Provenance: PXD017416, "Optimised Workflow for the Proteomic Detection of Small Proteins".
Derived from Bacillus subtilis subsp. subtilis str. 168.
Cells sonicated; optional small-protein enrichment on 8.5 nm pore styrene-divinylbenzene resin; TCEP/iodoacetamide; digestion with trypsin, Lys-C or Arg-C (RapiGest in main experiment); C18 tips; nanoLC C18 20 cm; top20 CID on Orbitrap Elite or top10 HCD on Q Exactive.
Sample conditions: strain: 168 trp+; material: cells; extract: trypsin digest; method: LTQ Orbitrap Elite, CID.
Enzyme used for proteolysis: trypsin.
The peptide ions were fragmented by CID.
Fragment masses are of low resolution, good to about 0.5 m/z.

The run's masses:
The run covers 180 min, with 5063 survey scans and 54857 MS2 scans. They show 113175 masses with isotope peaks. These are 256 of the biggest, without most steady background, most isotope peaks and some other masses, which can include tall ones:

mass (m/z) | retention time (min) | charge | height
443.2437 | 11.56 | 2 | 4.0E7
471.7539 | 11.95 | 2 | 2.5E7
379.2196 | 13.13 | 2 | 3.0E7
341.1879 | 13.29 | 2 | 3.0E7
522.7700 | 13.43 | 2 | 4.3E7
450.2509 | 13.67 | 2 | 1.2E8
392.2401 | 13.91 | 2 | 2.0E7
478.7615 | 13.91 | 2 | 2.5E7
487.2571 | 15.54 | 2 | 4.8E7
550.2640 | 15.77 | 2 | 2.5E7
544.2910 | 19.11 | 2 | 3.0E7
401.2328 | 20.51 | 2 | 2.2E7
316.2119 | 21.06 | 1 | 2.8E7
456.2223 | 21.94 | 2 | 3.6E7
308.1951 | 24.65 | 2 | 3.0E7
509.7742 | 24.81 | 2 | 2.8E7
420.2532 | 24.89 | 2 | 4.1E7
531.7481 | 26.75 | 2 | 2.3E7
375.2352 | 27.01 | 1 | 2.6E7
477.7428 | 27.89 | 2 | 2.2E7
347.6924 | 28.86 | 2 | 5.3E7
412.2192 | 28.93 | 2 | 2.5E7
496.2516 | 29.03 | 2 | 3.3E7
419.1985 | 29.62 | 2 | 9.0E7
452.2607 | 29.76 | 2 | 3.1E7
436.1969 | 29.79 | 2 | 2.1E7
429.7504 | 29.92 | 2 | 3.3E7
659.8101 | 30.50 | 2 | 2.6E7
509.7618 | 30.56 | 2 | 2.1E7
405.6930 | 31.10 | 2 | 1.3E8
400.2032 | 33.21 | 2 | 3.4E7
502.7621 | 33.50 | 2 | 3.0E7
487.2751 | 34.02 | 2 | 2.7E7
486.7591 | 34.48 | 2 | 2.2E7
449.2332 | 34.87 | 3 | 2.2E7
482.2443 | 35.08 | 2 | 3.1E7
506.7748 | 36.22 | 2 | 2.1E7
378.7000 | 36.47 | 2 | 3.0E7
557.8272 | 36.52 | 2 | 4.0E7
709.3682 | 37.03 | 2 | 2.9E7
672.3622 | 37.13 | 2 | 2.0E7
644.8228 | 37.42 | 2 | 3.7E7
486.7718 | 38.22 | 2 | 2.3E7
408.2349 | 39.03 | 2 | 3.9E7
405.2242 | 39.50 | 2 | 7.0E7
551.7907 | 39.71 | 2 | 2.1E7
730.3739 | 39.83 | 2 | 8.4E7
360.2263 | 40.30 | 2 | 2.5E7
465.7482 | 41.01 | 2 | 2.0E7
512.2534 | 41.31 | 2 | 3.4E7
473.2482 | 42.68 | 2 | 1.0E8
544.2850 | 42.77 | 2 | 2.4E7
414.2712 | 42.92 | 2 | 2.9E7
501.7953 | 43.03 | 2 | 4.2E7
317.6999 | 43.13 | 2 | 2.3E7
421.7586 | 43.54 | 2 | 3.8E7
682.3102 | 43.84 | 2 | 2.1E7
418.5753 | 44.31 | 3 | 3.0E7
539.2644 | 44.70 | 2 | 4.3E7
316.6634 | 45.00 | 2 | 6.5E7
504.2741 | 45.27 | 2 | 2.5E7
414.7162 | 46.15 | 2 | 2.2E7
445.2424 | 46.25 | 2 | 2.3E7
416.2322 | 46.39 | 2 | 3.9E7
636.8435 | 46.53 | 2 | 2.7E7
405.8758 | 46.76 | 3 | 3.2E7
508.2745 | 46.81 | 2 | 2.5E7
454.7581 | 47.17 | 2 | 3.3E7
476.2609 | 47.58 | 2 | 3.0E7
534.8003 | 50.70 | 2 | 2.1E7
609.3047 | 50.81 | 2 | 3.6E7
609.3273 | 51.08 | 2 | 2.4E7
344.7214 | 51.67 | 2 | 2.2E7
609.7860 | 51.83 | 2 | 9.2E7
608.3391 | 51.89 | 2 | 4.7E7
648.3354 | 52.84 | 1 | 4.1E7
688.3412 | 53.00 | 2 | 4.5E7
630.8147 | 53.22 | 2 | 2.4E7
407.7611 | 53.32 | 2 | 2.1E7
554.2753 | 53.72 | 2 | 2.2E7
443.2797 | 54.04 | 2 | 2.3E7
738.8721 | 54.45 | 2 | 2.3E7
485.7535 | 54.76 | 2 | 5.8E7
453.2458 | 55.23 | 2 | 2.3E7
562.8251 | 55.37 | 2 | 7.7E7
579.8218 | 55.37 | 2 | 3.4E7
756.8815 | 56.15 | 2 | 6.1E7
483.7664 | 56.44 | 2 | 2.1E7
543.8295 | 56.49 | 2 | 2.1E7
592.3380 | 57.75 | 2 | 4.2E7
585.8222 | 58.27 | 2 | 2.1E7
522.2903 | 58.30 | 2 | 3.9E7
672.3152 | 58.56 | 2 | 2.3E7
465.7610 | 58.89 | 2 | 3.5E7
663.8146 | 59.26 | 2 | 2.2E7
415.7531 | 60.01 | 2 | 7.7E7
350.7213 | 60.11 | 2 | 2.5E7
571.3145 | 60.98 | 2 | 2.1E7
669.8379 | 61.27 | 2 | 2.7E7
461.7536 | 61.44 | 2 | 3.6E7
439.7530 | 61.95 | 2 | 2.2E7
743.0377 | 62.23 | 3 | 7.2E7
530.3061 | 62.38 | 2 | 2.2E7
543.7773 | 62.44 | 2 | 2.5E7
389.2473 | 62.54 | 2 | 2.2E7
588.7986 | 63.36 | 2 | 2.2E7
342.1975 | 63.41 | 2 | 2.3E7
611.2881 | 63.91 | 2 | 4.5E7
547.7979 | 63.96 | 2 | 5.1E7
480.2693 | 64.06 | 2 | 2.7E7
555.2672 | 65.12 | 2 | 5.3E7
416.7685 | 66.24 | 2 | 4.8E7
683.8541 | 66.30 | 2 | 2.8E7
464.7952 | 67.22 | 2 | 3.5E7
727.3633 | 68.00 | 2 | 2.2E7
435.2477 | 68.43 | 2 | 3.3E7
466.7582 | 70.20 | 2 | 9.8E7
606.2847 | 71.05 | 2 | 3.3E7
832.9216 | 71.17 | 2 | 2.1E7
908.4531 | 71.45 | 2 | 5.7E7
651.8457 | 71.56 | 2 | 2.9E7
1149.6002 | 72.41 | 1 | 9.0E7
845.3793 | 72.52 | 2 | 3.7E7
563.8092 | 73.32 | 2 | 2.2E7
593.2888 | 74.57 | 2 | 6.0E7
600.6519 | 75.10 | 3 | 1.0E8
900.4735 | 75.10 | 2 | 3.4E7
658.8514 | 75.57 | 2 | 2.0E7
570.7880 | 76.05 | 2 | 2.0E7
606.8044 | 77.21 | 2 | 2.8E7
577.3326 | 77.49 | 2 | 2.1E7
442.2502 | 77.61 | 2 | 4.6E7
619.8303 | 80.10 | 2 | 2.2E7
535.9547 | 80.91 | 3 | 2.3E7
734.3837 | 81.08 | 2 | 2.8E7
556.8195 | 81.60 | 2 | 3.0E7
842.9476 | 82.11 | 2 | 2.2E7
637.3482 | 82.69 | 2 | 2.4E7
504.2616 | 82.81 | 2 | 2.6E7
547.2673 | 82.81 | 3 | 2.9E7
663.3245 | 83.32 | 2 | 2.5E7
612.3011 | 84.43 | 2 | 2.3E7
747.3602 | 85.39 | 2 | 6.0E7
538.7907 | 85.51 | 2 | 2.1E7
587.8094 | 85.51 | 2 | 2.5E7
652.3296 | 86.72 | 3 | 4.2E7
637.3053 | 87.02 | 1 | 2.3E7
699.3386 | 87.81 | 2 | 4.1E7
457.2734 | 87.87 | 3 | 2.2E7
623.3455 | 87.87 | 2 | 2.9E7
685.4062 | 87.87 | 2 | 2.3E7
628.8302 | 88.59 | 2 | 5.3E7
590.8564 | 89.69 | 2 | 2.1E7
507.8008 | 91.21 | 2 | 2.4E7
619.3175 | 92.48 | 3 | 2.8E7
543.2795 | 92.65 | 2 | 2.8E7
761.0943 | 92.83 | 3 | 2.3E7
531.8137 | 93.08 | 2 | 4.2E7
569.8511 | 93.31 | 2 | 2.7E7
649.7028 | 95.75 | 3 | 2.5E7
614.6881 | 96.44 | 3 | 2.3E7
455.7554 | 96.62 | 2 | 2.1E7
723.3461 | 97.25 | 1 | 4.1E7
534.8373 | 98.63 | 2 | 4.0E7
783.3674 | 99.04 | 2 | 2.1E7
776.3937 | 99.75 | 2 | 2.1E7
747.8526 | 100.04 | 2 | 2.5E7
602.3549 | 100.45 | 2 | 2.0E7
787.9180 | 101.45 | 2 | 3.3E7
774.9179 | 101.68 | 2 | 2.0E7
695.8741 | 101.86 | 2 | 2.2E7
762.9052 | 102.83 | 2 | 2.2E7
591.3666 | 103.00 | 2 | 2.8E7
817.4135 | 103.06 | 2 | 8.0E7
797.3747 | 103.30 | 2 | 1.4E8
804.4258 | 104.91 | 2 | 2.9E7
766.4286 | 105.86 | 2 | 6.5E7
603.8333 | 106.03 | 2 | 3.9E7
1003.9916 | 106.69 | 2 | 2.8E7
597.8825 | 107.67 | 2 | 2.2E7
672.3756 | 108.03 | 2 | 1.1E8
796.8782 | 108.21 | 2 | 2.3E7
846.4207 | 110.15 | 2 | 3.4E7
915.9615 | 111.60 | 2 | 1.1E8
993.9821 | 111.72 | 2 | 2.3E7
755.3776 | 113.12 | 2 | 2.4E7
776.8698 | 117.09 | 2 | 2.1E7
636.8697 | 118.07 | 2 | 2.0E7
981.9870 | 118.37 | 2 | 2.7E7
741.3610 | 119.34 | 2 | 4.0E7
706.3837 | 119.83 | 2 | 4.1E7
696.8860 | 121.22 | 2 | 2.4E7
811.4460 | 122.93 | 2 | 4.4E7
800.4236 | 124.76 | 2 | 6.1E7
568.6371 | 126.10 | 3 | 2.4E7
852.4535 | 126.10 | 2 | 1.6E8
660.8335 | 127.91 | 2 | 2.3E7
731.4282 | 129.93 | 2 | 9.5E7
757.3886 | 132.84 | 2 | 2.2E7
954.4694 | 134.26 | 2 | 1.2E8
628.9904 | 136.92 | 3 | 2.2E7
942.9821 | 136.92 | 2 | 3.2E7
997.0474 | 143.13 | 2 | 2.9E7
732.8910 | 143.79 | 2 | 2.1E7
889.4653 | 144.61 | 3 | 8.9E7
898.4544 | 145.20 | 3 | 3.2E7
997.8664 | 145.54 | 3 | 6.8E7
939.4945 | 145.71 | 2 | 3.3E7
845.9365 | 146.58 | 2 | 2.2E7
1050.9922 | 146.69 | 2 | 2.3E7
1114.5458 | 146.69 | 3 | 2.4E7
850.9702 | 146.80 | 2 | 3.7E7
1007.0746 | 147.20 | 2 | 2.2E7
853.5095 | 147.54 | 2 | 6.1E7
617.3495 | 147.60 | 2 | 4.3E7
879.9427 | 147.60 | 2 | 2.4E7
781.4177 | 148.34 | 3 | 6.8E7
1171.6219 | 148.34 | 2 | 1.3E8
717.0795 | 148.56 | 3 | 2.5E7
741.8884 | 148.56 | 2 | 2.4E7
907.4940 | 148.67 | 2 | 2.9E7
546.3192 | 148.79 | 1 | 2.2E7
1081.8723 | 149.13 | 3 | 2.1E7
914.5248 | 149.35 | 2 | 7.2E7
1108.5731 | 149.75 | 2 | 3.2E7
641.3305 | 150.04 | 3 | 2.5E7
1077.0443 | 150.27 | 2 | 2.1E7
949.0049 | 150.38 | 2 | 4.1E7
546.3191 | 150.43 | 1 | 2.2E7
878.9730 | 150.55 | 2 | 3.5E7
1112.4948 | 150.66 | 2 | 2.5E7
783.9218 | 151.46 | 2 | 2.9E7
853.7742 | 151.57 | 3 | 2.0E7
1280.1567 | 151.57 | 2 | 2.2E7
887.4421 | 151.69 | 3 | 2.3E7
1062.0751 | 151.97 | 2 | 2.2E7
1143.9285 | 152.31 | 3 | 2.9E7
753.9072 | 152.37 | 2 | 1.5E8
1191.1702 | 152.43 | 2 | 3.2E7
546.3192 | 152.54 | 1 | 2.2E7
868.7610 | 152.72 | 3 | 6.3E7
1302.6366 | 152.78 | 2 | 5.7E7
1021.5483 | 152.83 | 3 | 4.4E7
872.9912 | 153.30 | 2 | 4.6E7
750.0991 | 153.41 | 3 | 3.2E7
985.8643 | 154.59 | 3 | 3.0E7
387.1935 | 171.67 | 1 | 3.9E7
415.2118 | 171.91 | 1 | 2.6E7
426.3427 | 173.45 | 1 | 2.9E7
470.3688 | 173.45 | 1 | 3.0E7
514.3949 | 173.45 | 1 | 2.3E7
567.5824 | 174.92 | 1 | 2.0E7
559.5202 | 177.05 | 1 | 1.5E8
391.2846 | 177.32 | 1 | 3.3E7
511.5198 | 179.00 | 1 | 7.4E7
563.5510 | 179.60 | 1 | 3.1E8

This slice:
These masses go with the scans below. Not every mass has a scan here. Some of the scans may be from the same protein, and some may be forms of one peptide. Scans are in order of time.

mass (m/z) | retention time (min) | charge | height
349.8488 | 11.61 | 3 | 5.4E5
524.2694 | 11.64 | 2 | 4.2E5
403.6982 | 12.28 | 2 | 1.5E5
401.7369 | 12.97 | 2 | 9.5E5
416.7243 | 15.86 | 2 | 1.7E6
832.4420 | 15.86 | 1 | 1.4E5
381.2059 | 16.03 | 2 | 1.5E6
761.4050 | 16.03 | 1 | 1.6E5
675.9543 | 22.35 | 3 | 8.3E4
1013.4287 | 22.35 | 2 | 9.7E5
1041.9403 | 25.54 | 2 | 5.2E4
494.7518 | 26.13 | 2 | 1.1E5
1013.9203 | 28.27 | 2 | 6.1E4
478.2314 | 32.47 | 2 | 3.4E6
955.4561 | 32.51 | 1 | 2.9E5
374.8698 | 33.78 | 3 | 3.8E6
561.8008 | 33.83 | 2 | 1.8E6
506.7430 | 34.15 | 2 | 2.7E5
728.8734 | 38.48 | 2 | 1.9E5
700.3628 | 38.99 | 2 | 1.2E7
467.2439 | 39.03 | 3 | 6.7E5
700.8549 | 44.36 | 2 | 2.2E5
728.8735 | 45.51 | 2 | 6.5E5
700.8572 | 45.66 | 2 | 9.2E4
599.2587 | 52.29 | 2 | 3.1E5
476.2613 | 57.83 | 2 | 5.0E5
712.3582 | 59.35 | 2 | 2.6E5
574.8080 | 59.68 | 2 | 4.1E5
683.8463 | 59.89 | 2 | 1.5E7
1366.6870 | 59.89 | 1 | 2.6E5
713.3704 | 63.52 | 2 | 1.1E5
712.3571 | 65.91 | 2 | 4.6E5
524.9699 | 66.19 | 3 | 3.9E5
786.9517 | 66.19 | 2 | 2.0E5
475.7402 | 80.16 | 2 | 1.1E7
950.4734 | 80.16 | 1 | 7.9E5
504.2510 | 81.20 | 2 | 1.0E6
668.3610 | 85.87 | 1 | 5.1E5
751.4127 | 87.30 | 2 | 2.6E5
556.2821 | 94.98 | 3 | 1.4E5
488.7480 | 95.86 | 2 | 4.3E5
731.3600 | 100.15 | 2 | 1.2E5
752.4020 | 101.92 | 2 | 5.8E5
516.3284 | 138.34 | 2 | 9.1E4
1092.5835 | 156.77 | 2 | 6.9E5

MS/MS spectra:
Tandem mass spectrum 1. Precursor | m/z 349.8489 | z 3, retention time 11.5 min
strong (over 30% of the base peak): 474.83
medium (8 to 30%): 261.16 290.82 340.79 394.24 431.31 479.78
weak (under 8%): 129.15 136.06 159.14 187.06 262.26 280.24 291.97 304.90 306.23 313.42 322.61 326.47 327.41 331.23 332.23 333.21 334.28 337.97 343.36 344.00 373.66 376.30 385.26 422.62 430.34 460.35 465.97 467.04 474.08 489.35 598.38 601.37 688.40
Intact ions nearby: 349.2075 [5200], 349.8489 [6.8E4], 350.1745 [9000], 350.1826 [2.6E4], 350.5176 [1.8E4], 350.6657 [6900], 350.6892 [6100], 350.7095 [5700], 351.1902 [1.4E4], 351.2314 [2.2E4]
Interpreted peaks: 261.16 y2 +NK | 376.30 y3 +D | 489.35 y4 +I | 431.31 y7²⁺ +DKE | 474.83 y8²⁺ +S | 187.06 b2 +VS | 394.24 b7²⁺ | 385.26 b7-H2O²⁺ | 159.14 a2 | 344.00 prec-H2O³⁺
What it could be:
- VSDKEIDNK (0.99)

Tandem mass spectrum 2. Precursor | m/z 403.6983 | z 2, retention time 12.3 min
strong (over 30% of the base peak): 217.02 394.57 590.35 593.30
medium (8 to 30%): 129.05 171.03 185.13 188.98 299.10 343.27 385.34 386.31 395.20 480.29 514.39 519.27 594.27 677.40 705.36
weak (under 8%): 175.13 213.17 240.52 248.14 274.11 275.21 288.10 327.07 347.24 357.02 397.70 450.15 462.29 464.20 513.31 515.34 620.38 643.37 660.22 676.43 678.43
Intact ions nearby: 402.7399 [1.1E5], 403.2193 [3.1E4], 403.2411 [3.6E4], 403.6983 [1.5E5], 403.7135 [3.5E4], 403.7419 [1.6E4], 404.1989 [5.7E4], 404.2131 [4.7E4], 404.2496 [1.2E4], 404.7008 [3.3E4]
Interpreted peaks: 248.14 y2 +TK | 347.24 y3 +V | 462.29 y4 +D | 519.27 y5 +G | 590.35 y6 +A | 705.36 y7 +D | 217.02 b2 +TD | 288.10 b3 +A | 660.22 b7 | 129.05 y1-H2O | 327.07 b4-H2O | 188.98 a2 | 394.57 prec-H2O²⁺
What it could be:
- TDAGDVTK (0.99)

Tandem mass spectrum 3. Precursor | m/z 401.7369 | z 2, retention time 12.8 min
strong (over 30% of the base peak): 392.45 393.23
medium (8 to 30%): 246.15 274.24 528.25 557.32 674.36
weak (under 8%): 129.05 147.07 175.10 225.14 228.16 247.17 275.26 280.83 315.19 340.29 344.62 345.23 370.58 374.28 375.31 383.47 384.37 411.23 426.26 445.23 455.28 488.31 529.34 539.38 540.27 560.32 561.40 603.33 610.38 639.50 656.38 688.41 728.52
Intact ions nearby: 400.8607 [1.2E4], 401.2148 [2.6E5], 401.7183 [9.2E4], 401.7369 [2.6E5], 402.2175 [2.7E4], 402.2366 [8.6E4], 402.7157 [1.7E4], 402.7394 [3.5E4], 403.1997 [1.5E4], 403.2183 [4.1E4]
Interpreted peaks: 147.07 y1 +K | 246.15 y2 +V | 488.31 y4 +IE | 603.33 y5 +D | 674.36 y6 +A | 315.19 b3 +KAD | 557.32 b5 +IE | 129.05 y1-H2O | 228.16 y2-H2O | 411.23 b4-NH3 | 539.38 b5-H2O | 540.27 b5-NH3 | 392.45 prec-H2O²⁺
What it could be:
- KADIEVK (0.99)

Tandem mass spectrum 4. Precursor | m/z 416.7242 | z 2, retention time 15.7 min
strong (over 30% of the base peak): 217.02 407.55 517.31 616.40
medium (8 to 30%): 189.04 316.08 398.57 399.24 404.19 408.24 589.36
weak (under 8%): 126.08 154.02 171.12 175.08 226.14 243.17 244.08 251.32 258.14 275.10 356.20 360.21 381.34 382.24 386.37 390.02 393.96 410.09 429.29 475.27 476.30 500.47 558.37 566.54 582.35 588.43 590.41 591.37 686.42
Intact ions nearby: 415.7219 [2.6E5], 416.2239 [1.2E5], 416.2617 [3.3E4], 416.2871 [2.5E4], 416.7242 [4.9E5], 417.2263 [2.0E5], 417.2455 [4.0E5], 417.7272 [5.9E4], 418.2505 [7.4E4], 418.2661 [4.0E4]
Interpreted peaks: 275.10 y2 +QK | 404.19 y3 +E | 517.31 y4 +L | 616.40 y5 +V | 217.02 b2 +SE | 316.08 b3 +V | 429.29 b4 +L | 558.37 b5 +E | 686.42 b6 +Q | 258.14 y2-NH3 | 189.04 a2 | 407.55 prec-H2O²⁺
What it could be:
- SEVLEQK (0.99)

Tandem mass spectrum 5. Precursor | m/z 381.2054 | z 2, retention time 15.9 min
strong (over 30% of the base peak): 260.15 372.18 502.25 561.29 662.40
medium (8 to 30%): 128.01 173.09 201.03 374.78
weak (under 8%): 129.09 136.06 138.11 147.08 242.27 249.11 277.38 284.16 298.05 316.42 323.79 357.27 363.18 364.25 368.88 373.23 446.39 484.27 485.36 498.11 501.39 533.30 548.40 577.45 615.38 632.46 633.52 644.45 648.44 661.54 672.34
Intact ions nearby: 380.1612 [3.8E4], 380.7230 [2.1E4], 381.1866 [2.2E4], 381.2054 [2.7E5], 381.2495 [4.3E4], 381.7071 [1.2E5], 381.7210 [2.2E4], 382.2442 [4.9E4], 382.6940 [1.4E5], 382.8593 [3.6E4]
Interpreted peaks: 147.08 y1 +K | 260.15 y2 +I | 446.39 y4 +AD | 561.29 y5 +D | 662.40 y6 +T | 201.03 b2 +VT | 502.25 b5 +DAD | 615.38 b6 +I | 242.27 y2-H2O | 357.27 y3-H2O | 484.27 b5-H2O | 173.09 a2 | 372.18 prec-H2O²⁺
What it could be:
- VTDADIK (0.99)

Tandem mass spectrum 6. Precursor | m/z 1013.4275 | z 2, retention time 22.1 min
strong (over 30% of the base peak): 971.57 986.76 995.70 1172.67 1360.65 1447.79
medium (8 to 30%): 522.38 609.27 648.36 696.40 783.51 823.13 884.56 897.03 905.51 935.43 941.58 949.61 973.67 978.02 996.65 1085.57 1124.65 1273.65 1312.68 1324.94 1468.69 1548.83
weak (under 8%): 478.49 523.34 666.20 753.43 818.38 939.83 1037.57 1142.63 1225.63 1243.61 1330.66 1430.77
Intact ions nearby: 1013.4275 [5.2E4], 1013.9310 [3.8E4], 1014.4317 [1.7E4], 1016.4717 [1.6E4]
Interpreted peaks: 522.38 y5 | 609.27 y6 +S | 696.40 y7 +S | 783.51 y8 +S | 884.56 y9 +T | 971.57 y10 +S | 1085.57 y11 +N | 1172.67 y12 +S | 1273.65 y13 +T | 1360.65 y14 +S | 1447.79 y15 +S | 1548.83 y16 +T | 905.51 y18²⁺ +FN | 478.49 b4 | 753.43 b7 +TSS | 941.58 b9 +TS | 1142.63 b11 +NS | 1243.61 b12 +T | 1330.66 b13 +S | 1430.77 y15-NH3 | 823.13 y17-H2O²⁺ | 648.36 b6-H2O | 1037.57 b10-H2O | 1124.65 b11-H2O | 1225.63 b12-H2O | 1312.68 b13-H2O
What it could be:
- DTFNTSSTSNSTSSSSSNSK (0.99)

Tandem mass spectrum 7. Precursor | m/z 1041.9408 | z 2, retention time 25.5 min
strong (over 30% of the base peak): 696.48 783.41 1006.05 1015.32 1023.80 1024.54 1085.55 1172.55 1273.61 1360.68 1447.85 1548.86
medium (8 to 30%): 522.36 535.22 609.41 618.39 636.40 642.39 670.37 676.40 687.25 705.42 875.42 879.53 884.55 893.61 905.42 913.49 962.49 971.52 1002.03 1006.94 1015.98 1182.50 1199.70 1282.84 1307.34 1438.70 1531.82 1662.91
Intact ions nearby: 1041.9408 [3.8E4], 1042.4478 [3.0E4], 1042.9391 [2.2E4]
Interpreted peaks: 522.36 y5 | 609.41 y6 +S | 696.48 y7 +S | 783.41 y8 +S | 884.55 y9 +T | 971.52 y10 +S | 1085.55 y11 +N | 1172.55 y12 +S | 1273.61 y13 +T | 1360.68 y14 +S | 1447.85 y15 +S | 1548.86 y16 +T | 1662.91 y17 +N | 905.42 y18²⁺ +F | 535.22 b4 | 636.40 b5 +T | 1199.70 b11 | 1531.82 y16-NH3 | 618.39 b5-H2O | 705.42 b6-H2O | 1182.50 b11-NH3
What it could be:
- (+57.02)-DTFNTSSTSNSTSSSSSNSK (0.40)
- D(+57.02)TFNTSSTSNSTSSSSSNSK (0.20)
- other (0.40)

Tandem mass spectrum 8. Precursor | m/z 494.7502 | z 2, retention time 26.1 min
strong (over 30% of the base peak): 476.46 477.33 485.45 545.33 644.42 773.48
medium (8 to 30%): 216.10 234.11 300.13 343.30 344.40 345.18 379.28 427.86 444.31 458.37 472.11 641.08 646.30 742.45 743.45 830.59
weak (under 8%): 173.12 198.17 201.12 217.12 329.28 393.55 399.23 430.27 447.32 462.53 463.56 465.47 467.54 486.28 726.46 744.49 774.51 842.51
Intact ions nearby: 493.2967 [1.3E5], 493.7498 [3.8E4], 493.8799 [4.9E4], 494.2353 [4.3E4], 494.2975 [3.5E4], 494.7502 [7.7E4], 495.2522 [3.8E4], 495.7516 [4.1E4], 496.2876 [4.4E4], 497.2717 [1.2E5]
Interpreted peaks: 343.30 y3 +PVK | 458.37 y4 +D | 545.33 y5 +S | 644.42 y6 +V | 773.48 y7 +E | 216.10 b2 +TN | 345.18 b3 +E | 444.31 b4 +V | 646.30 b6 +SD | 842.51 b8 +PV | 198.17 b2-H2O | 726.46 b7-NH3 | 485.45 prec-H2O²⁺ | 774.51 y7 isotope
What it could be:
- TNEVSDPVK (0.99)

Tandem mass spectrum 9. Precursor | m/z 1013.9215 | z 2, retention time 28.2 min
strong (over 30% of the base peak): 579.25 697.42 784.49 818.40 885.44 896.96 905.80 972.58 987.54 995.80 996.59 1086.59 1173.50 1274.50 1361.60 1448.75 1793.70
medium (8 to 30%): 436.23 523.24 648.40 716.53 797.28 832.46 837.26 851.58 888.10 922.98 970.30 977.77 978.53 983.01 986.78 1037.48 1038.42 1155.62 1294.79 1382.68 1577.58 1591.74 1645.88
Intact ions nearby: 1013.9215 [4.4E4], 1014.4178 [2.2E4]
Interpreted peaks: 436.23 y4 | 523.24 y5 +S | 697.42 y7 +SS | 784.49 y8 +S | 885.44 y9 +T | 972.58 y10 +S | 1086.59 y11 +N | 1173.50 y12 +S | 1274.50 y13 +T | 1361.60 y14 +S | 1448.75 y15 +S | 832.46 y17²⁺ +NT | 905.80 y18²⁺ +F | 579.25 b5 | 1591.74 b16 | 1793.70 b18 +SN(+0.98) | 1155.62 y12-H2O | 648.40 b6-H2O | 837.26 b8-NH3 | 1037.48 b10-H2O
What it could be:
- DTFNTSSTSNSTSSSSSN(+0.98)SK (0.95)

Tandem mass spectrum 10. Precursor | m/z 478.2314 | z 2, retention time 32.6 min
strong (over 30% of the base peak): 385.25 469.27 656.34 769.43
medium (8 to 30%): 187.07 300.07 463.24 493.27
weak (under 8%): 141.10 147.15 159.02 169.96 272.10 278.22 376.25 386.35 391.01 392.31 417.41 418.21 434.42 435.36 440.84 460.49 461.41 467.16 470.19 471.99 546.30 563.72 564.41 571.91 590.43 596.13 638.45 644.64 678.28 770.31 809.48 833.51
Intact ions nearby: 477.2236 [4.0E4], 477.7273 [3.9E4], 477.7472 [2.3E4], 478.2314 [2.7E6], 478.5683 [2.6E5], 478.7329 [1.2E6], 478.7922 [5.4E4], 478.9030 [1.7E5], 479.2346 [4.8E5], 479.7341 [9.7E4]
Interpreted peaks: 147.15 y1 +K | 278.22 y2 +M | 392.31 y3 +N | 493.27 y4 +T | 656.34 y5 +Y | 769.43 y6 +L | 385.25 y6²⁺ | 187.07 b2 +GE | 300.07 b3 +L | 463.24 b4 +Y | 564.41 b5 +T | 678.28 b6 +N | 809.48 b7 +M | 638.45 y5-H2O | 376.25 y6-H2O²⁺ | 440.84 y7-H2O²⁺ | 159.02 a2 | 272.10 a3 | 469.27 prec-H2O²⁺ | 770.31 y6 isotope
What it could be:
- GELYTNMK (0.99)

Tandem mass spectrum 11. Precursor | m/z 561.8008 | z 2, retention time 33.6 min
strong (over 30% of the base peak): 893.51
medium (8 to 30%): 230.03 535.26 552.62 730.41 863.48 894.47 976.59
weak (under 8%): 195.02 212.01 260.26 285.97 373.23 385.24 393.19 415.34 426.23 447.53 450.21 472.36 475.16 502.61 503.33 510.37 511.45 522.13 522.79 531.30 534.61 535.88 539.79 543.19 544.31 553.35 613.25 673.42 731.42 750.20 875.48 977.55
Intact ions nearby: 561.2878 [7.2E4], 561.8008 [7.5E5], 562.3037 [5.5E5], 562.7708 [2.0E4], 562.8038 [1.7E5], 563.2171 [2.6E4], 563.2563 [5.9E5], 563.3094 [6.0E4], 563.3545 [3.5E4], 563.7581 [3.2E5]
Interpreted peaks: 260.26 y2 +IK | 373.23 y3 +I | 510.37 y4 +H | 673.42 y5 +Y | 730.41 y6 +G | 893.51 y7 +Y | 230.03 b2 +TQ | 393.19 b3 +Y | 450.21 b4 +G | 613.25 b5 +Y | 750.20 b6 +H | 863.48 b7 +I | 976.59 b8 +I | 552.62 prec-H2O²⁺ | 731.42 y6 isotope | 894.47 y7 isotope | 977.55 b8 isotope
What it could be:
- TQYGYHIIK (0.99)

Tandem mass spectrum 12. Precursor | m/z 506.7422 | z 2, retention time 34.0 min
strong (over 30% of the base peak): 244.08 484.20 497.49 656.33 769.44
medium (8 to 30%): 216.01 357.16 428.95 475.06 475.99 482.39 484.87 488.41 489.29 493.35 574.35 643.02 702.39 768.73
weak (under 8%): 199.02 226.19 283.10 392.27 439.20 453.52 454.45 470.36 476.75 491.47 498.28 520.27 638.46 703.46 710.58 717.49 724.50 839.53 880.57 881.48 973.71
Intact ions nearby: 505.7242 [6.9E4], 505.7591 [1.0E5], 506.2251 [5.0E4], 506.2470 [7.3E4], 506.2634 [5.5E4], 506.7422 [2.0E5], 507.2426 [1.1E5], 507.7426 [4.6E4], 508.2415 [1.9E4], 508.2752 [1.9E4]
Relative to scan 10, the neutral mass is about 57.02 Da heavier. Recurring here: that scan's y3, y4, y5 and y6. Moved by the same mass: that scan's b2 to 244.08, b3 to 357.16, b4 to 520.27.
Interpreted peaks: 392.27 y3 +NMK | 493.35 y4 +T | 656.33 y5 +Y | 769.44 y6 +L | 244.08 b2 +(+57.02)-GE | 357.16 b3 +L | 520.27 b4 +Y | 638.46 y5-H2O | 880.57 y7-H2O | 881.48 y7-NH3 | 226.19 b2-H2O | 216.01 a2 | 497.49 prec-H2O²⁺
What it could be:
- (+57.02)-GELYTNMK (0.60)
- GE(+57.02)LYTNMK (0.10)
- other (0.30)

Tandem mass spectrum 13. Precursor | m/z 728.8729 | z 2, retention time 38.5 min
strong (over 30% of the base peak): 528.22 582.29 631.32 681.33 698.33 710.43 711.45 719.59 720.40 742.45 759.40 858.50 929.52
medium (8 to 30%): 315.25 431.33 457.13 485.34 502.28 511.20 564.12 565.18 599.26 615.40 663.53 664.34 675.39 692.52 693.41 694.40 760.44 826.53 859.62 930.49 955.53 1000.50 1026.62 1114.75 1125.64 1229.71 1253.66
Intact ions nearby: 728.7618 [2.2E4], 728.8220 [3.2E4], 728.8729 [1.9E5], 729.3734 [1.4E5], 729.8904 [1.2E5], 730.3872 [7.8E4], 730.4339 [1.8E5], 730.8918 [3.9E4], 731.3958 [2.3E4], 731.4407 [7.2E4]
Interpreted peaks: none
What it could be: no reliable match

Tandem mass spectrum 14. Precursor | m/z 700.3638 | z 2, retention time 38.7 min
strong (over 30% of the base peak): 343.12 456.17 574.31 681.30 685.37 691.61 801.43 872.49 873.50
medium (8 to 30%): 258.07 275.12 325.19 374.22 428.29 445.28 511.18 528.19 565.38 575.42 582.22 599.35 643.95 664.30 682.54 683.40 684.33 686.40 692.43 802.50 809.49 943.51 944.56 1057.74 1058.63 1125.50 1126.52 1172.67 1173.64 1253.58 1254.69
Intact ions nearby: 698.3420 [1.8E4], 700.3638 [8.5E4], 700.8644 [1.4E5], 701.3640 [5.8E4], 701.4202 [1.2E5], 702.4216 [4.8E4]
Interpreted peaks: 275.12 y2 +QK | 374.22 y3 +V | 445.28 y4 +A | 574.31 y5 +E | 801.43 y7 +VQ | 872.49 y8 +A | 943.51 y9 +A | 1172.67 y11 +DN | 643.95 y12²⁺ +N | 343.12 b3 +LND | 528.19 b5 +NA | 599.35 b6 +A | 1125.50 b11 | 1253.58 b12 +Q | 258.07 y2-NH3 | 684.33 y6-H2O | 685.37 y6-NH3 | 325.19 b3-H2O | 511.18 b5-NH3 | 582.22 b6-NH3 | 681.30 b7-NH3 | 691.61 prec-H2O²⁺ | 575.42 y5 isotope | 686.40 y6-NH3 isotope | 802.50 y7 isotope | 873.50 y8 isotope | 944.56 y9 isotope | 1126.52 b11 isotope | 1173.64 y11 isotope | 1254.69 b12 isotope
What it could be:
- LNDNAAVQEAVQK (0.99)

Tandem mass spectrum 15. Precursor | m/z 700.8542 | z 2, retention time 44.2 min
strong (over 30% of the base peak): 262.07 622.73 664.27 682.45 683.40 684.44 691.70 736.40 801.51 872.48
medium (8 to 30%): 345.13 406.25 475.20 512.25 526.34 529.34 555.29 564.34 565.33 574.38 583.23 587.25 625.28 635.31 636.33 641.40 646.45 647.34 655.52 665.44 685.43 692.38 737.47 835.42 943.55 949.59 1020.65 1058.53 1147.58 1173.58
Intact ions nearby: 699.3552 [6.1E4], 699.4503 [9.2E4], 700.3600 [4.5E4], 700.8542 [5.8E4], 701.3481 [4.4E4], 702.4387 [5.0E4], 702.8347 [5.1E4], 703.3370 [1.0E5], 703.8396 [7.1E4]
Relative to scan 14, the neutral mass is about 0.98 Da heavier. Shared peaks include scan 14's y5, y7, y8 and y9.
Interpreted peaks: 574.38 y5 | 801.51 y7 +VQ | 872.48 y8 +A | 943.55 y9 +A | 1058.53 y10 +N(+0.98) | 1173.58 y11 +D | 587.25 y11²⁺ | 529.34 b5 | 635.31 y12-H2O²⁺ | 512.25 b5-NH3 | 583.23 b6-NH3 | 691.70 prec-H2O²⁺
What it could be:
- LNDN(+0.98)AAVQEAVQK (0.95)

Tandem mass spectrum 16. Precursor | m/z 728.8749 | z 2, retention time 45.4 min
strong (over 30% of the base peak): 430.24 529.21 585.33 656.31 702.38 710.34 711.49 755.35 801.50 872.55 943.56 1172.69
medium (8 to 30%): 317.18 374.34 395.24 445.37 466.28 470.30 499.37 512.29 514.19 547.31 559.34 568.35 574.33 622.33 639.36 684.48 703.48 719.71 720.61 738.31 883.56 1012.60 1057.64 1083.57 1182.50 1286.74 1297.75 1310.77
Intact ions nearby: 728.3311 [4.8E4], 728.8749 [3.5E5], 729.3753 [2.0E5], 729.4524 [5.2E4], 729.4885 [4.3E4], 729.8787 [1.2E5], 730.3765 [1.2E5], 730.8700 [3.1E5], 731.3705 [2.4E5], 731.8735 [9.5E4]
Against scan 14, this peptide measures about 57.02 Da heavier. Recurring here: that scan's y3, y4, y5, y7, y8, y9 and y11. Moved by the same mass: that scan's b5 to 585.33, b6 to 656.31, b11 to 1182.50, b12 to 1310.77.
Interpreted peaks: 374.34 y3 +VQK | 445.37 y4 +A | 574.33 y5 +E | 702.38 y6 +Q | 801.50 y7 +V | 872.55 y8 +A | 943.56 y9 +A | 1057.64 y10 +N | 529.21 y10²⁺ | 1172.69 y11 +D | 1286.74 y12 +N | 514.19 b4 | 585.33 b5 +A | 656.31 b6 +A | 755.35 b7 +V | 883.56 b8 +Q | 1012.60 b9 +E | 1083.57 b10 +A | 1182.50 b11 +V | 1310.77 b12 +Q | 684.48 y6-H2O | 568.35 b5-NH3 | 639.36 b6-NH3 | 738.31 b7-NH3 | 719.71 prec-H2O²⁺ | 703.48 y6 isotope
What it could be:
- (+57.02)-LNDNAAVQEAVQK (0.80)
- other (0.20)

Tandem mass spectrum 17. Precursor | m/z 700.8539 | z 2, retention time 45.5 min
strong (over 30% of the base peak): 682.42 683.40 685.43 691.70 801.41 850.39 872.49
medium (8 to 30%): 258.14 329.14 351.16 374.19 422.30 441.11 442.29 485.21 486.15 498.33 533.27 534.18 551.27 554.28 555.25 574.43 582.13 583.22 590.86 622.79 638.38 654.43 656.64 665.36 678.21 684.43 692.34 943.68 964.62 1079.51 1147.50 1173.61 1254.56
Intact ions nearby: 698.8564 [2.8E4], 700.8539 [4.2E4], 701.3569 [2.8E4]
The same precursor as scan 15. Recurring here: that scan's y5, y7, y8, y9 and y11.
Interpreted peaks: 374.19 y3 +VQK | 574.43 y5 +EA | 801.41 y7 +VQ | 872.49 y8 +A | 943.68 y9 +A | 1173.61 y11 +DN(+0.98) | 1254.56 b12 | 258.14 y2-NH3 | 685.43 y6-NH3 | 441.11 b4-NH3 | 582.13 b6-H2O | 583.22 b6-NH3 | 682.42 b7-NH3 | 691.70 prec-H2O²⁺
What it could be:
- LNDN(+0.98)AAVQEAVQK (0.70)
- LN(+0.98)DNAAVQEAVQK (0.25)

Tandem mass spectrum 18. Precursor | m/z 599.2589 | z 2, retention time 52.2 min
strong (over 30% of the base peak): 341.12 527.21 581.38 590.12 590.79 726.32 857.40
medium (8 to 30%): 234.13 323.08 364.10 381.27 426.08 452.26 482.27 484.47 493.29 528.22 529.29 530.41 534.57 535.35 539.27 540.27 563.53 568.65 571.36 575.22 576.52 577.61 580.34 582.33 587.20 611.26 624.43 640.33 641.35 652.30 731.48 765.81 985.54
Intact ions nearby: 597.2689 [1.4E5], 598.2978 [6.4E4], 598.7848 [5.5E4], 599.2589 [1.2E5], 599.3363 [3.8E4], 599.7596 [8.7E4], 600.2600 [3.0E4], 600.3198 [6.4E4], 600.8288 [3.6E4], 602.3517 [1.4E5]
Interpreted peaks: 234.13 y2 +SK | 381.27 y3 +F | 482.27 y4 +T | 611.26 y5 +E | 726.32 y6 +D | 857.40 y7 +M | 985.54 y8 +Q | 493.29 y8²⁺ | 341.12 b3 +(+26.02)-EGQ | 587.20 b5 +MD | 323.08 b3-H2O | 590.12 prec-H2O²⁺
What it could be:
- (+26.02)-EGQMDETFSK (0.40)
- other (0.60)

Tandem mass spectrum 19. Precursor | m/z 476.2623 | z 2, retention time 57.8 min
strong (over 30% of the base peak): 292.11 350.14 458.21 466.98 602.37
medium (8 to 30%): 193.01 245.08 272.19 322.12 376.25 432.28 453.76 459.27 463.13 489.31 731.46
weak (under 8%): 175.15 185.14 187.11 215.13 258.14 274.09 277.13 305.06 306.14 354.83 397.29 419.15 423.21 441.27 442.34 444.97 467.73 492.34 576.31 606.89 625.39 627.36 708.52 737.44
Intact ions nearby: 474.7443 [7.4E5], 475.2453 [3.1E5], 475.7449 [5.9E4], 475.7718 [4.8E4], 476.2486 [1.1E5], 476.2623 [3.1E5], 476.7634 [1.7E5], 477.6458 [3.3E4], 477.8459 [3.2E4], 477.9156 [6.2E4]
Interpreted peaks: 376.25 y3 +TQK | 489.31 y4 +L | 245.08 y4²⁺ | 602.37 y5 +L | 731.46 y6 +E | 350.14 b2 +(+57.02)-YE | 463.13 b3 +L | 576.31 b4 +L | 258.14 y2-NH3 | 193.01 a1 | 322.12 a2 | 466.98 prec-H2O²⁺
What it could be:
- (+57.02)-YELLTQK (0.85)
- other (0.15)

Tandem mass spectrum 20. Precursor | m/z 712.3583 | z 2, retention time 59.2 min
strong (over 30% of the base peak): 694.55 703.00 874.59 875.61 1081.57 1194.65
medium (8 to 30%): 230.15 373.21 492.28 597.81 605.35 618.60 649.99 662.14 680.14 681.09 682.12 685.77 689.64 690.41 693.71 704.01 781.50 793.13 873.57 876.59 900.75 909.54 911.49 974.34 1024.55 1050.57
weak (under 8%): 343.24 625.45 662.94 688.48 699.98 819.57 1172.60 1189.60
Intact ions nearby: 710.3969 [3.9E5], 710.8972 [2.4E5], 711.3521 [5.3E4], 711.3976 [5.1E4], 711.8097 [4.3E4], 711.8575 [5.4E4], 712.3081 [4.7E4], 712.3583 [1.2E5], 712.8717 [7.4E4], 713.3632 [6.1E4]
Interpreted peaks: 781.50 y6 | 909.54 y7 +Q | 1024.55 y8 +D | 1081.57 y9 +G | 1194.65 y10 +L | 597.81 y10²⁺ | 662.14 y11²⁺ +Q | 230.15 b2 +TQ | 343.24 b3 +L | 625.45 b6-H2O | 703.00 prec-H2O²⁺
What it could be:
- TQLGDQYTALE(+57.02)K (0.65)
- other (0.35)

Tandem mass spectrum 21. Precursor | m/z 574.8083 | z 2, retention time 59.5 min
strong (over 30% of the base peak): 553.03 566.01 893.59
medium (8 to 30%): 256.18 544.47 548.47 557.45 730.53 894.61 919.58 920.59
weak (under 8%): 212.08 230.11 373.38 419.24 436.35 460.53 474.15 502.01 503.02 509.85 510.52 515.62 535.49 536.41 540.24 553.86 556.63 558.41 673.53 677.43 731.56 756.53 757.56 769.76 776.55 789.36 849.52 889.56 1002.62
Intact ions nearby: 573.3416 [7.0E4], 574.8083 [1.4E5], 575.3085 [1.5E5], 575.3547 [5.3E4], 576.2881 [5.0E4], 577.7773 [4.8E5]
Interpreted peaks: 373.38 y3 +IIK | 510.52 y4 +H | 673.53 y5 +Y | 730.53 y6 +G | 893.59 y7 +Y | 256.18 b2 +(+26.02)-TQ | 419.24 b3 +Y | 776.55 b6 +GYH | 889.56 b7 +I | 1002.62 b8 +I | 566.01 prec-H2O²⁺ | 731.56 y6 isotope | 894.61 y7 isotope
What it could be:
- (+26.02)-TQYGYHIIK (0.25)
- other (0.75)

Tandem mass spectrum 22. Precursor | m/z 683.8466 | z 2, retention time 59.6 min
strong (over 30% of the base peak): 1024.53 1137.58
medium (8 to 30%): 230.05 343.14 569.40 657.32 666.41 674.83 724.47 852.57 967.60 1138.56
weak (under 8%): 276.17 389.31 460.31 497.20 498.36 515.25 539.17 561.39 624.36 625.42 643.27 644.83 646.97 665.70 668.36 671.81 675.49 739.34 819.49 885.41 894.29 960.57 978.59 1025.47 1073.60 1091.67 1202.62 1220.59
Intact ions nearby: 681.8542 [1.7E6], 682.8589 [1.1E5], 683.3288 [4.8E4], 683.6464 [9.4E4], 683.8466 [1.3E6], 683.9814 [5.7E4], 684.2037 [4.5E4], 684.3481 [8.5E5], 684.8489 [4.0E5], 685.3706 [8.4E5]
Interpreted peaks: 276.17 y2 +EK | 389.31 y3 +L | 460.31 y4 +A | 561.39 y5 +T | 724.47 y6 +Y | 852.57 y7 +Q | 967.60 y8 +D | 1024.53 y9 +G | 1137.58 y10 +L | 569.40 y10²⁺ | 230.05 b2 +TQ | 343.14 b3 +L | 515.25 b5 +GD | 643.27 b6 +Q | 978.59 b9 +YTA | 1091.67 b10 +L | 1220.59 b11 +E | 624.36 y11-H2O²⁺ | 497.20 b5-H2O | 498.36 b5-NH3 | 625.42 b6-H2O | 960.57 b9-H2O | 1073.60 b10-H2O | 1202.62 b11-H2O | 674.83 prec-H2O²⁺ | 1025.47 y9 isotope | 1138.56 y10 isotope
What it could be:
- TQLGDQYTALEK (0.99)

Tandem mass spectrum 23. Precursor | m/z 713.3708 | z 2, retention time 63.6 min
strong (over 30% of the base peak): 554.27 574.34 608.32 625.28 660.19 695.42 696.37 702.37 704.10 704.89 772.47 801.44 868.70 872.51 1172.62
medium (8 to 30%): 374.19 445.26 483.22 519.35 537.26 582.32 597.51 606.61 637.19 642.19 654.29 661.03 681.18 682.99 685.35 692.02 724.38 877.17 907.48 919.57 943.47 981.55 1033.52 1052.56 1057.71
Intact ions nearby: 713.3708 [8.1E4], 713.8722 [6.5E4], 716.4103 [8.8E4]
Relative to scan 14, this peptide measures about 26.01 Da heavier. Recurring here: scan 14's y3, y4, y5, y7, y8, y9 and y11. Moved by the same mass: scan 14's b5 to 554.27, b6 to 625.28.
Interpreted peaks: 374.19 y3 +VQK | 445.26 y4 +A | 574.34 y5 +E | 702.37 y6 +Q | 801.44 y7 +V | 872.51 y8 +A | 943.47 y9 +A | 1057.71 y10 +N | 1172.62 y11 +D | 483.22 b4 | 554.27 b5 +A | 625.28 b6 +A | 724.38 b7 +V | 981.55 b9 +QE | 1052.56 b10 +A | 685.35 y6-NH3 | 537.26 b5-NH3 | 704.10 prec-H2O²⁺
What it could be:
- (+26.02)-LNDNAAVQEAVQK (0.80)
- other (0.20)

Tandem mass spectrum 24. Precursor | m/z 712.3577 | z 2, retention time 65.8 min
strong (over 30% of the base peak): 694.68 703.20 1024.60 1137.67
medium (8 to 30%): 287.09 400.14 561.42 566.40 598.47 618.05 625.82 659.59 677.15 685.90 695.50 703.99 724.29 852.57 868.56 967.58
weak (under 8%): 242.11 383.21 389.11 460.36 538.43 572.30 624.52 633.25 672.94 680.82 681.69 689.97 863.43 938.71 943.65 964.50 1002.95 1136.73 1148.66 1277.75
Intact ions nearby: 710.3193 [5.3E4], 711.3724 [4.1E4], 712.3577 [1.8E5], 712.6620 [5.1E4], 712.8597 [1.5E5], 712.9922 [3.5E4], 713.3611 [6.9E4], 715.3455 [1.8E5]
Against scan 22, the neutral mass is about 57.02 Da heavier. Shared peaks include that scan's y4, y5, y6, y7, y8, y9 and y10. Shifted by that mass: that scan's b2 to 287.09, b3 to 400.14, b5 to 572.30, b10 to 1148.66, b11 to 1277.75.
Interpreted peaks: 460.36 y4 | 561.42 y5 +T | 724.29 y6 +Y | 852.57 y7 +Q | 967.58 y8 +D | 1024.60 y9 +G | 1137.67 y10 +L | 287.09 b2 +(+57.02)-TQ | 400.14 b3 +L | 572.30 b5 +GD | 863.43 b7 +QY | 964.50 b8 +T | 1148.66 b10 +AL | 1277.75 b11 +E | 624.52 y11-H2O²⁺ | 383.21 b3-NH3 | 703.20 prec-H2O²⁺
What it could be:
- (+57.02)-TQLGDQYTALEK (0.80)
- other (0.20)

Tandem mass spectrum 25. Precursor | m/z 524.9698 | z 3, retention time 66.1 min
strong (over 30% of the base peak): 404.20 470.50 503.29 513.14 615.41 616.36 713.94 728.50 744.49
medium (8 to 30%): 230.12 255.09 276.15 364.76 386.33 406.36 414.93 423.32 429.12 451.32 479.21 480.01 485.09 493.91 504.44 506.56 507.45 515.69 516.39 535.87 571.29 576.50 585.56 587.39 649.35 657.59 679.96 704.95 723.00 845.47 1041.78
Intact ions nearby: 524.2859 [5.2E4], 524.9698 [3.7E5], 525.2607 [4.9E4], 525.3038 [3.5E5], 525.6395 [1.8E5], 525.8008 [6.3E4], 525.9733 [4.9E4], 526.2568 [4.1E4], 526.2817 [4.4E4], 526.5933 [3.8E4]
Interpreted peaks: 276.15 y2 +EK | 404.20 y3 +Q | 503.29 y4 +V | 616.36 y5 +L | 744.49 y6 +Q | 845.47 y7 +T | 423.32 y7²⁺ | 723.00 y14²⁺ | 230.12 b2 +KT | 429.12 b5 +AGA | 516.39 b6 +S | 615.41 b7 +V | 728.50 b8 +L | 364.76 b8²⁺ | 479.21 b10²⁺ +TQ | 535.87 b11²⁺ +L | 585.56 b12²⁺ +V | 649.35 b13²⁺ +Q | 713.94 b14²⁺ +E | 406.36 b9-H2O²⁺ | 470.50 b10-H2O²⁺ | 576.50 b12-H2O²⁺ | 704.95 b14-H2O²⁺ | 504.44 y4 isotope
What it could be:
- KTAGASVLTQLVQEK (0.99)

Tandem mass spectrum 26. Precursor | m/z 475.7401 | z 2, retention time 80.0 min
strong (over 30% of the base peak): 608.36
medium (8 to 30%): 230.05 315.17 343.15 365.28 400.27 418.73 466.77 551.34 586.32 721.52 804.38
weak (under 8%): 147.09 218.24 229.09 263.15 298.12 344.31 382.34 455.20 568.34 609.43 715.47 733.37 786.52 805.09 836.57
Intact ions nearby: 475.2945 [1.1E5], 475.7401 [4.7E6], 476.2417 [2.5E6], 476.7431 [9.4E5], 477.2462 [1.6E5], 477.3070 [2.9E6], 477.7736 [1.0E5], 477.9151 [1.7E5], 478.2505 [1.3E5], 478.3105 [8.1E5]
Interpreted peaks: 147.09 y1 +K | 218.24 y2 +A | 365.28 y3 +F | 551.34 y4 +W | 608.36 y5 +G | 721.52 y6 +L | 836.57 y7 +D | 418.73 y7²⁺ | 230.05 b3 +GGD | 343.15 b4 +L | 400.27 b5 +G | 586.32 b6 +W | 733.37 b7 +F | 804.38 b8 +A | 568.34 b6-H2O | 715.47 b7-H2O | 786.52 b8-H2O | 315.17 a4 | 466.77 prec-H2O²⁺ | 609.43 y5 isotope
What it could be:
- GGDLGWFAK (0.99)

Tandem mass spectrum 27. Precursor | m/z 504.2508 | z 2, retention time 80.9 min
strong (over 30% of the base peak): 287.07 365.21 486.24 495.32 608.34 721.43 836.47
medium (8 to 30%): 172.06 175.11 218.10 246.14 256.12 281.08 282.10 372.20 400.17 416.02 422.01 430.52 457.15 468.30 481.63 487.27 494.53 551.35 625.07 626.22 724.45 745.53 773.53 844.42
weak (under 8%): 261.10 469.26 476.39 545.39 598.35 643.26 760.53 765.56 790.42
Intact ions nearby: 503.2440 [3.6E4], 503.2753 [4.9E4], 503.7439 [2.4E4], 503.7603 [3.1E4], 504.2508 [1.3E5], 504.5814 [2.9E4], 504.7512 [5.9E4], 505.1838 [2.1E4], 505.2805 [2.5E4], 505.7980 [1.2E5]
Compared with scan 26, the neutral mass is about 57.02 Da heavier. Shared peaks include scan 26's y2, y3, y4, y5, y6 and y7. Moved by the same mass: that scan's b3 to 287.07, b4 to 400.17, b5 to 457.15, b6 to 643.26, b7 to 790.42.
Interpreted peaks: 218.10 y2 +AK | 365.21 y3 +F | 551.35 y4 +W | 608.34 y5 +G | 721.43 y6 +L | 836.47 y7 +D | 172.06 b2 +(+57.02)-GG | 287.07 b3 +D | 400.17 b4 +L | 457.15 b5 +G | 643.26 b6 +W | 790.42 b7 +F | 372.20 a4 | 495.32 prec-H2O²⁺
What it could be:
- (+57.02)-GGDLGWFAK (0.70)
- other (0.30)

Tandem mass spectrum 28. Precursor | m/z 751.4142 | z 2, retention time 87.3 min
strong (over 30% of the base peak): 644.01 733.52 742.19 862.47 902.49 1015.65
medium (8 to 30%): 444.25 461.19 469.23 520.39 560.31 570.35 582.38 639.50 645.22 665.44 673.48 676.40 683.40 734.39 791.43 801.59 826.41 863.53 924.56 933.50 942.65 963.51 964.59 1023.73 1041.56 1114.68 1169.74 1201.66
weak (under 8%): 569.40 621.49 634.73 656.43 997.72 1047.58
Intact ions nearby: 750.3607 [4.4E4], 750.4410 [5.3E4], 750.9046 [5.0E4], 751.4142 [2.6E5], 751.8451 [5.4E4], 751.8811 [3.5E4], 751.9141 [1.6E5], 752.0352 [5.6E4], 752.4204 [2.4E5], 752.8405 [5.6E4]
Interpreted peaks: 461.19 y3 +QE(+57.02)K | 560.31 y4 +V | 673.48 y5 +L | 801.59 y6 +Q | 902.49 y7 +T | 1015.65 y8 +L | 1114.68 y9 +V | 1201.66 y10 +S | 665.44 y12²⁺ +GA | 942.65 b10 | 1041.56 b11 +V | 1169.74 b12 +Q | 444.25 y3-NH3 | 997.72 y8-H2O | 469.23 b6-H2O | 582.38 b7-H2O | 683.40 b8-H2O | 924.56 b10-H2O | 1023.73 b11-H2O | 742.19 prec-H2O²⁺
What it could be:
- TAGASVLTQLVQE(+57.02)K (0.70)
- other (0.30)

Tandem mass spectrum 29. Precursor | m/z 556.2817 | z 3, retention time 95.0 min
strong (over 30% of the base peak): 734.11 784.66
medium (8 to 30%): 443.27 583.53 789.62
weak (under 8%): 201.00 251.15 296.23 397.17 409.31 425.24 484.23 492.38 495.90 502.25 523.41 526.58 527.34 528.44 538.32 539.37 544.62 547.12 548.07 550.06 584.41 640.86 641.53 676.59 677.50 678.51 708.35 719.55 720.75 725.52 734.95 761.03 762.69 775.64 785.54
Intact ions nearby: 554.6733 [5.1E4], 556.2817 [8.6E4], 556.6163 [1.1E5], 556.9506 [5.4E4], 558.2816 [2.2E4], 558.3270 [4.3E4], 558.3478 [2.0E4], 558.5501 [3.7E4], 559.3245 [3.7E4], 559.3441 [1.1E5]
Interpreted peaks: 583.53 y9²⁺ | 640.86 y10²⁺ +D | 676.59 y11²⁺ +A | 734.11 y12²⁺ +D | 784.66 y13²⁺ +T | 201.00 b2 +VT | 502.25 b5 +DAD | 761.03 b13²⁺ | 484.23 b5-H2O
What it could be:
- VTDADIKEYWEGLK (0.99)

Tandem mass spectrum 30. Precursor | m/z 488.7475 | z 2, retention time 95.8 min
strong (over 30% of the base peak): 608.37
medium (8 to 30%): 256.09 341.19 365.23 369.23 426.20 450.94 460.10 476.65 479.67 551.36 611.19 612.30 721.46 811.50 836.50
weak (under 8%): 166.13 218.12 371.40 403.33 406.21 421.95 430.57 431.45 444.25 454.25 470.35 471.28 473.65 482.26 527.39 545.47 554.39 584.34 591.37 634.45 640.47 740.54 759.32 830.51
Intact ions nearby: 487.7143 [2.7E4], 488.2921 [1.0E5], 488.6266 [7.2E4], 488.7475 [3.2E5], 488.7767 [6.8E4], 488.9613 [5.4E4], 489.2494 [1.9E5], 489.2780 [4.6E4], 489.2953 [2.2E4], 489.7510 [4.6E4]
Compared with scan 26, the neutral mass is about 26.01 Da heavier. The peaks in common include that scan's y2, y3, y4, y5, y6 and y7. Shifted by that mass: scan 26's b3 to 256.09, b4 to 369.23, b5 to 426.20, b6 to 612.30, b7 to 759.32.
Interpreted peaks: 218.12 y2 +AK | 365.23 y3 +F | 551.36 y4 +W | 608.37 y5 +G | 721.46 y6 +L | 836.50 y7 +D | 256.09 b3 +(+26.02)-GGD | 369.23 b4 +L | 426.20 b5 +G | 612.30 b6 +W | 759.32 b7 +F | 830.51 b8 +A | 591.37 y5-NH3 | 341.19 a4 | 584.34 a6 | 479.67 prec-H2O²⁺
What it could be:
- (+26.02)-GGDLGWFAK (0.85)
- other (0.15)

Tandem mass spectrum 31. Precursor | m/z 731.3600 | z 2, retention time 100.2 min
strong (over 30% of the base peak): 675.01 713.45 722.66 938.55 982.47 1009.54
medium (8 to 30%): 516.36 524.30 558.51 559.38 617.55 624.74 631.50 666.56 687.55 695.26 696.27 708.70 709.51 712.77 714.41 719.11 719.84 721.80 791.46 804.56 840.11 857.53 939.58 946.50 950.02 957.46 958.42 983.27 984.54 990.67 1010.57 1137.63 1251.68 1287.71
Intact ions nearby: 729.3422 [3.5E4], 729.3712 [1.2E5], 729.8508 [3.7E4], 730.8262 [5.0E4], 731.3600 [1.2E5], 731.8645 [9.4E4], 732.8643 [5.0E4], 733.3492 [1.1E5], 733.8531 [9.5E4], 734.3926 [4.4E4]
Interpreted peaks: 516.36 y4 | 631.50 y5 +D | 791.46 y6 +C(+57.02) | 938.55 y7 +F | 1009.54 y8 +A | 1137.63 y9 +Q | 1251.68 y10 +N | 675.01 y11²⁺ +P | 524.30 b5 | 946.50 b8 +FC(+57.02)D | 1287.71 b11 +LLD | 722.66 prec-H2O²⁺ | 939.58 y7 isotope | 1010.57 y8 isotope
What it could be:
- LPNQAFC(+57.02)DLLDR (0.99)

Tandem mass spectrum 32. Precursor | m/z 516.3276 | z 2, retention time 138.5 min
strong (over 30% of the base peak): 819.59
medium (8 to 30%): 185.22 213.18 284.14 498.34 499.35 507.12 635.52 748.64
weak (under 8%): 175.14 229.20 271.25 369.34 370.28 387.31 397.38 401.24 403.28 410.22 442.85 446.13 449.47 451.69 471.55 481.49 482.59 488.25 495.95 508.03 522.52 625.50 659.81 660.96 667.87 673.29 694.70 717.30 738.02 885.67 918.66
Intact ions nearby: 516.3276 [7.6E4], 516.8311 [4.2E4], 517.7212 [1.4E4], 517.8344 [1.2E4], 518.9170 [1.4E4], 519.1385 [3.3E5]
Interpreted peaks: 522.52 y4 | 635.52 y5 +L | 748.64 y6 +I | 819.59 y7 +A | 213.18 b2 +LV | 284.14 b3 +A | 397.38 b4 +I | 625.50 b6 +LD | 885.67 b8 +FL | 185.22 a2 | 369.34 a4
What it could be:
- LVAILDFLK (0.99)

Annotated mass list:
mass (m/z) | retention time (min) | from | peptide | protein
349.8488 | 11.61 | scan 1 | VSDKEIDNK | prsA
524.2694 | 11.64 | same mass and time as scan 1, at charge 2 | VSDKEIDNK | prsA
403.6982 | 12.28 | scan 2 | TDAGDVTK | prsA
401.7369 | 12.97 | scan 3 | KADIEVK | prsA
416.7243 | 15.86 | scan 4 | SEVLEQK | prsA
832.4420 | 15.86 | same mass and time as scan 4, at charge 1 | SEVLEQK | prsA
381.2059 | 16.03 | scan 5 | VTDADIK | prsA
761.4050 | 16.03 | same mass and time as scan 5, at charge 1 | VTDADIK | prsA
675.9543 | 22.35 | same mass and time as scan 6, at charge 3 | DTFNTSSTSNSTSSSSSNSK | prsA
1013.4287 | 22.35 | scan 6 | DTFNTSSTSNSTSSSSSNSK | prsA
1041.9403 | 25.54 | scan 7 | (+57.02)-DTFNTSSTSNSTSSSSSNSK (only a guess) | prsA, if the peptide is right
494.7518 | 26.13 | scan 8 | TNEVSDPVK | a variant or close relative of prsA
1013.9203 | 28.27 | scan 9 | DTFNTSSTSNSTSSSSSN(+0.98)SK | prsA
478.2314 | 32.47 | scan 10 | GELYTNMK | prsA
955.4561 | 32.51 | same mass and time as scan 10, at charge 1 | GELYTNMK | prsA
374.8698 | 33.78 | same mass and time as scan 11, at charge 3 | TQYGYHIIK | prsA
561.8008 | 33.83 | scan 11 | TQYGYHIIK | prsA
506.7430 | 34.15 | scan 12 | (+57.02)-GELYTNMK (uncertain) | prsA, if the peptide is right
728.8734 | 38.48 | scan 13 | no label | -
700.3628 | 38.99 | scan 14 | LNDNAAVQEAVQK | prsA
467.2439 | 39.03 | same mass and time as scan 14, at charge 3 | LNDNAAVQEAVQK | prsA
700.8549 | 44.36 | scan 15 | LNDN(+0.98)AAVQEAVQK | prsA
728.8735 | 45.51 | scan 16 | (+57.02)-LNDNAAVQEAVQK (uncertain) | prsA, if the peptide is right
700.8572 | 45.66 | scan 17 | LNDN(+0.98)AAVQEAVQK (site uncertain) | prsA
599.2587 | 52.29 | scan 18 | (+26.02)-EGQMDETFSK (only a guess) | prsA, if the peptide is right
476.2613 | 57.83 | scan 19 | (+57.02)-YELLTQK | prsA
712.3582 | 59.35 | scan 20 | TQLGDQYTALE(+57.02)K (uncertain) | prsA, if the peptide is right
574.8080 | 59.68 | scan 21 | (+26.02)-TQYGYHIIK (only a guess) | prsA, if the peptide is right
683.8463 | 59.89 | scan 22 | TQLGDQYTALEK | prsA
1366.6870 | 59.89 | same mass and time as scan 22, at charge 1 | TQLGDQYTALEK | prsA
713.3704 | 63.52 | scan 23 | (+26.02)-LNDNAAVQEAVQK (uncertain) | prsA, if the peptide is right
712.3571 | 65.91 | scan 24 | (+57.02)-TQLGDQYTALEK (uncertain) | prsA, if the peptide is right
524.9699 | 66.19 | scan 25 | KTAGASVLTQLVQEK | prsA
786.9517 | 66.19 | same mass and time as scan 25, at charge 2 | KTAGASVLTQLVQEK | prsA
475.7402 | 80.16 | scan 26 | GGDLGWFAK | prsA
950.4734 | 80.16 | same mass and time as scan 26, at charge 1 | GGDLGWFAK | prsA
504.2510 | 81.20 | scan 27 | (+57.02)-GGDLGWFAK (uncertain) | prsA, if the peptide is right
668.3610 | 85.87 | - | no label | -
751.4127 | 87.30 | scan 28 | TAGASVLTQLVQE(+57.02)K (uncertain) | prsA, if the peptide is right
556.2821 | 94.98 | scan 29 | VTDADIKEYWEGLK | prsA
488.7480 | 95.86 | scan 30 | (+26.02)-GGDLGWFAK | prsA
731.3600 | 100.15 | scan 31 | LPNQAFC(+57.02)DLLDR | glcR
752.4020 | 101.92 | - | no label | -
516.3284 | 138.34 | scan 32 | LVAILDFLK | glcR
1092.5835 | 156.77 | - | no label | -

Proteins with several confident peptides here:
- Scans 1, 2, 3, 4, 5, 6, 8, 9, 10, 11, 14, 15, 17, 19, 22, 25, 26, 29 and 30: 15 peptides of Foldase protein PrsA (prsA, P24327) or of its close relatives. Scans 7, 12, 16, 18, 20, 21, 23, 24, 27 and 28 may belong here too.
- Scans 31 and 32: 2 peptides of HTH-type transcriptional repressor GlcR (glcR, P94591). These scans cover residues 7-15 and 232-243 of its 258 residues.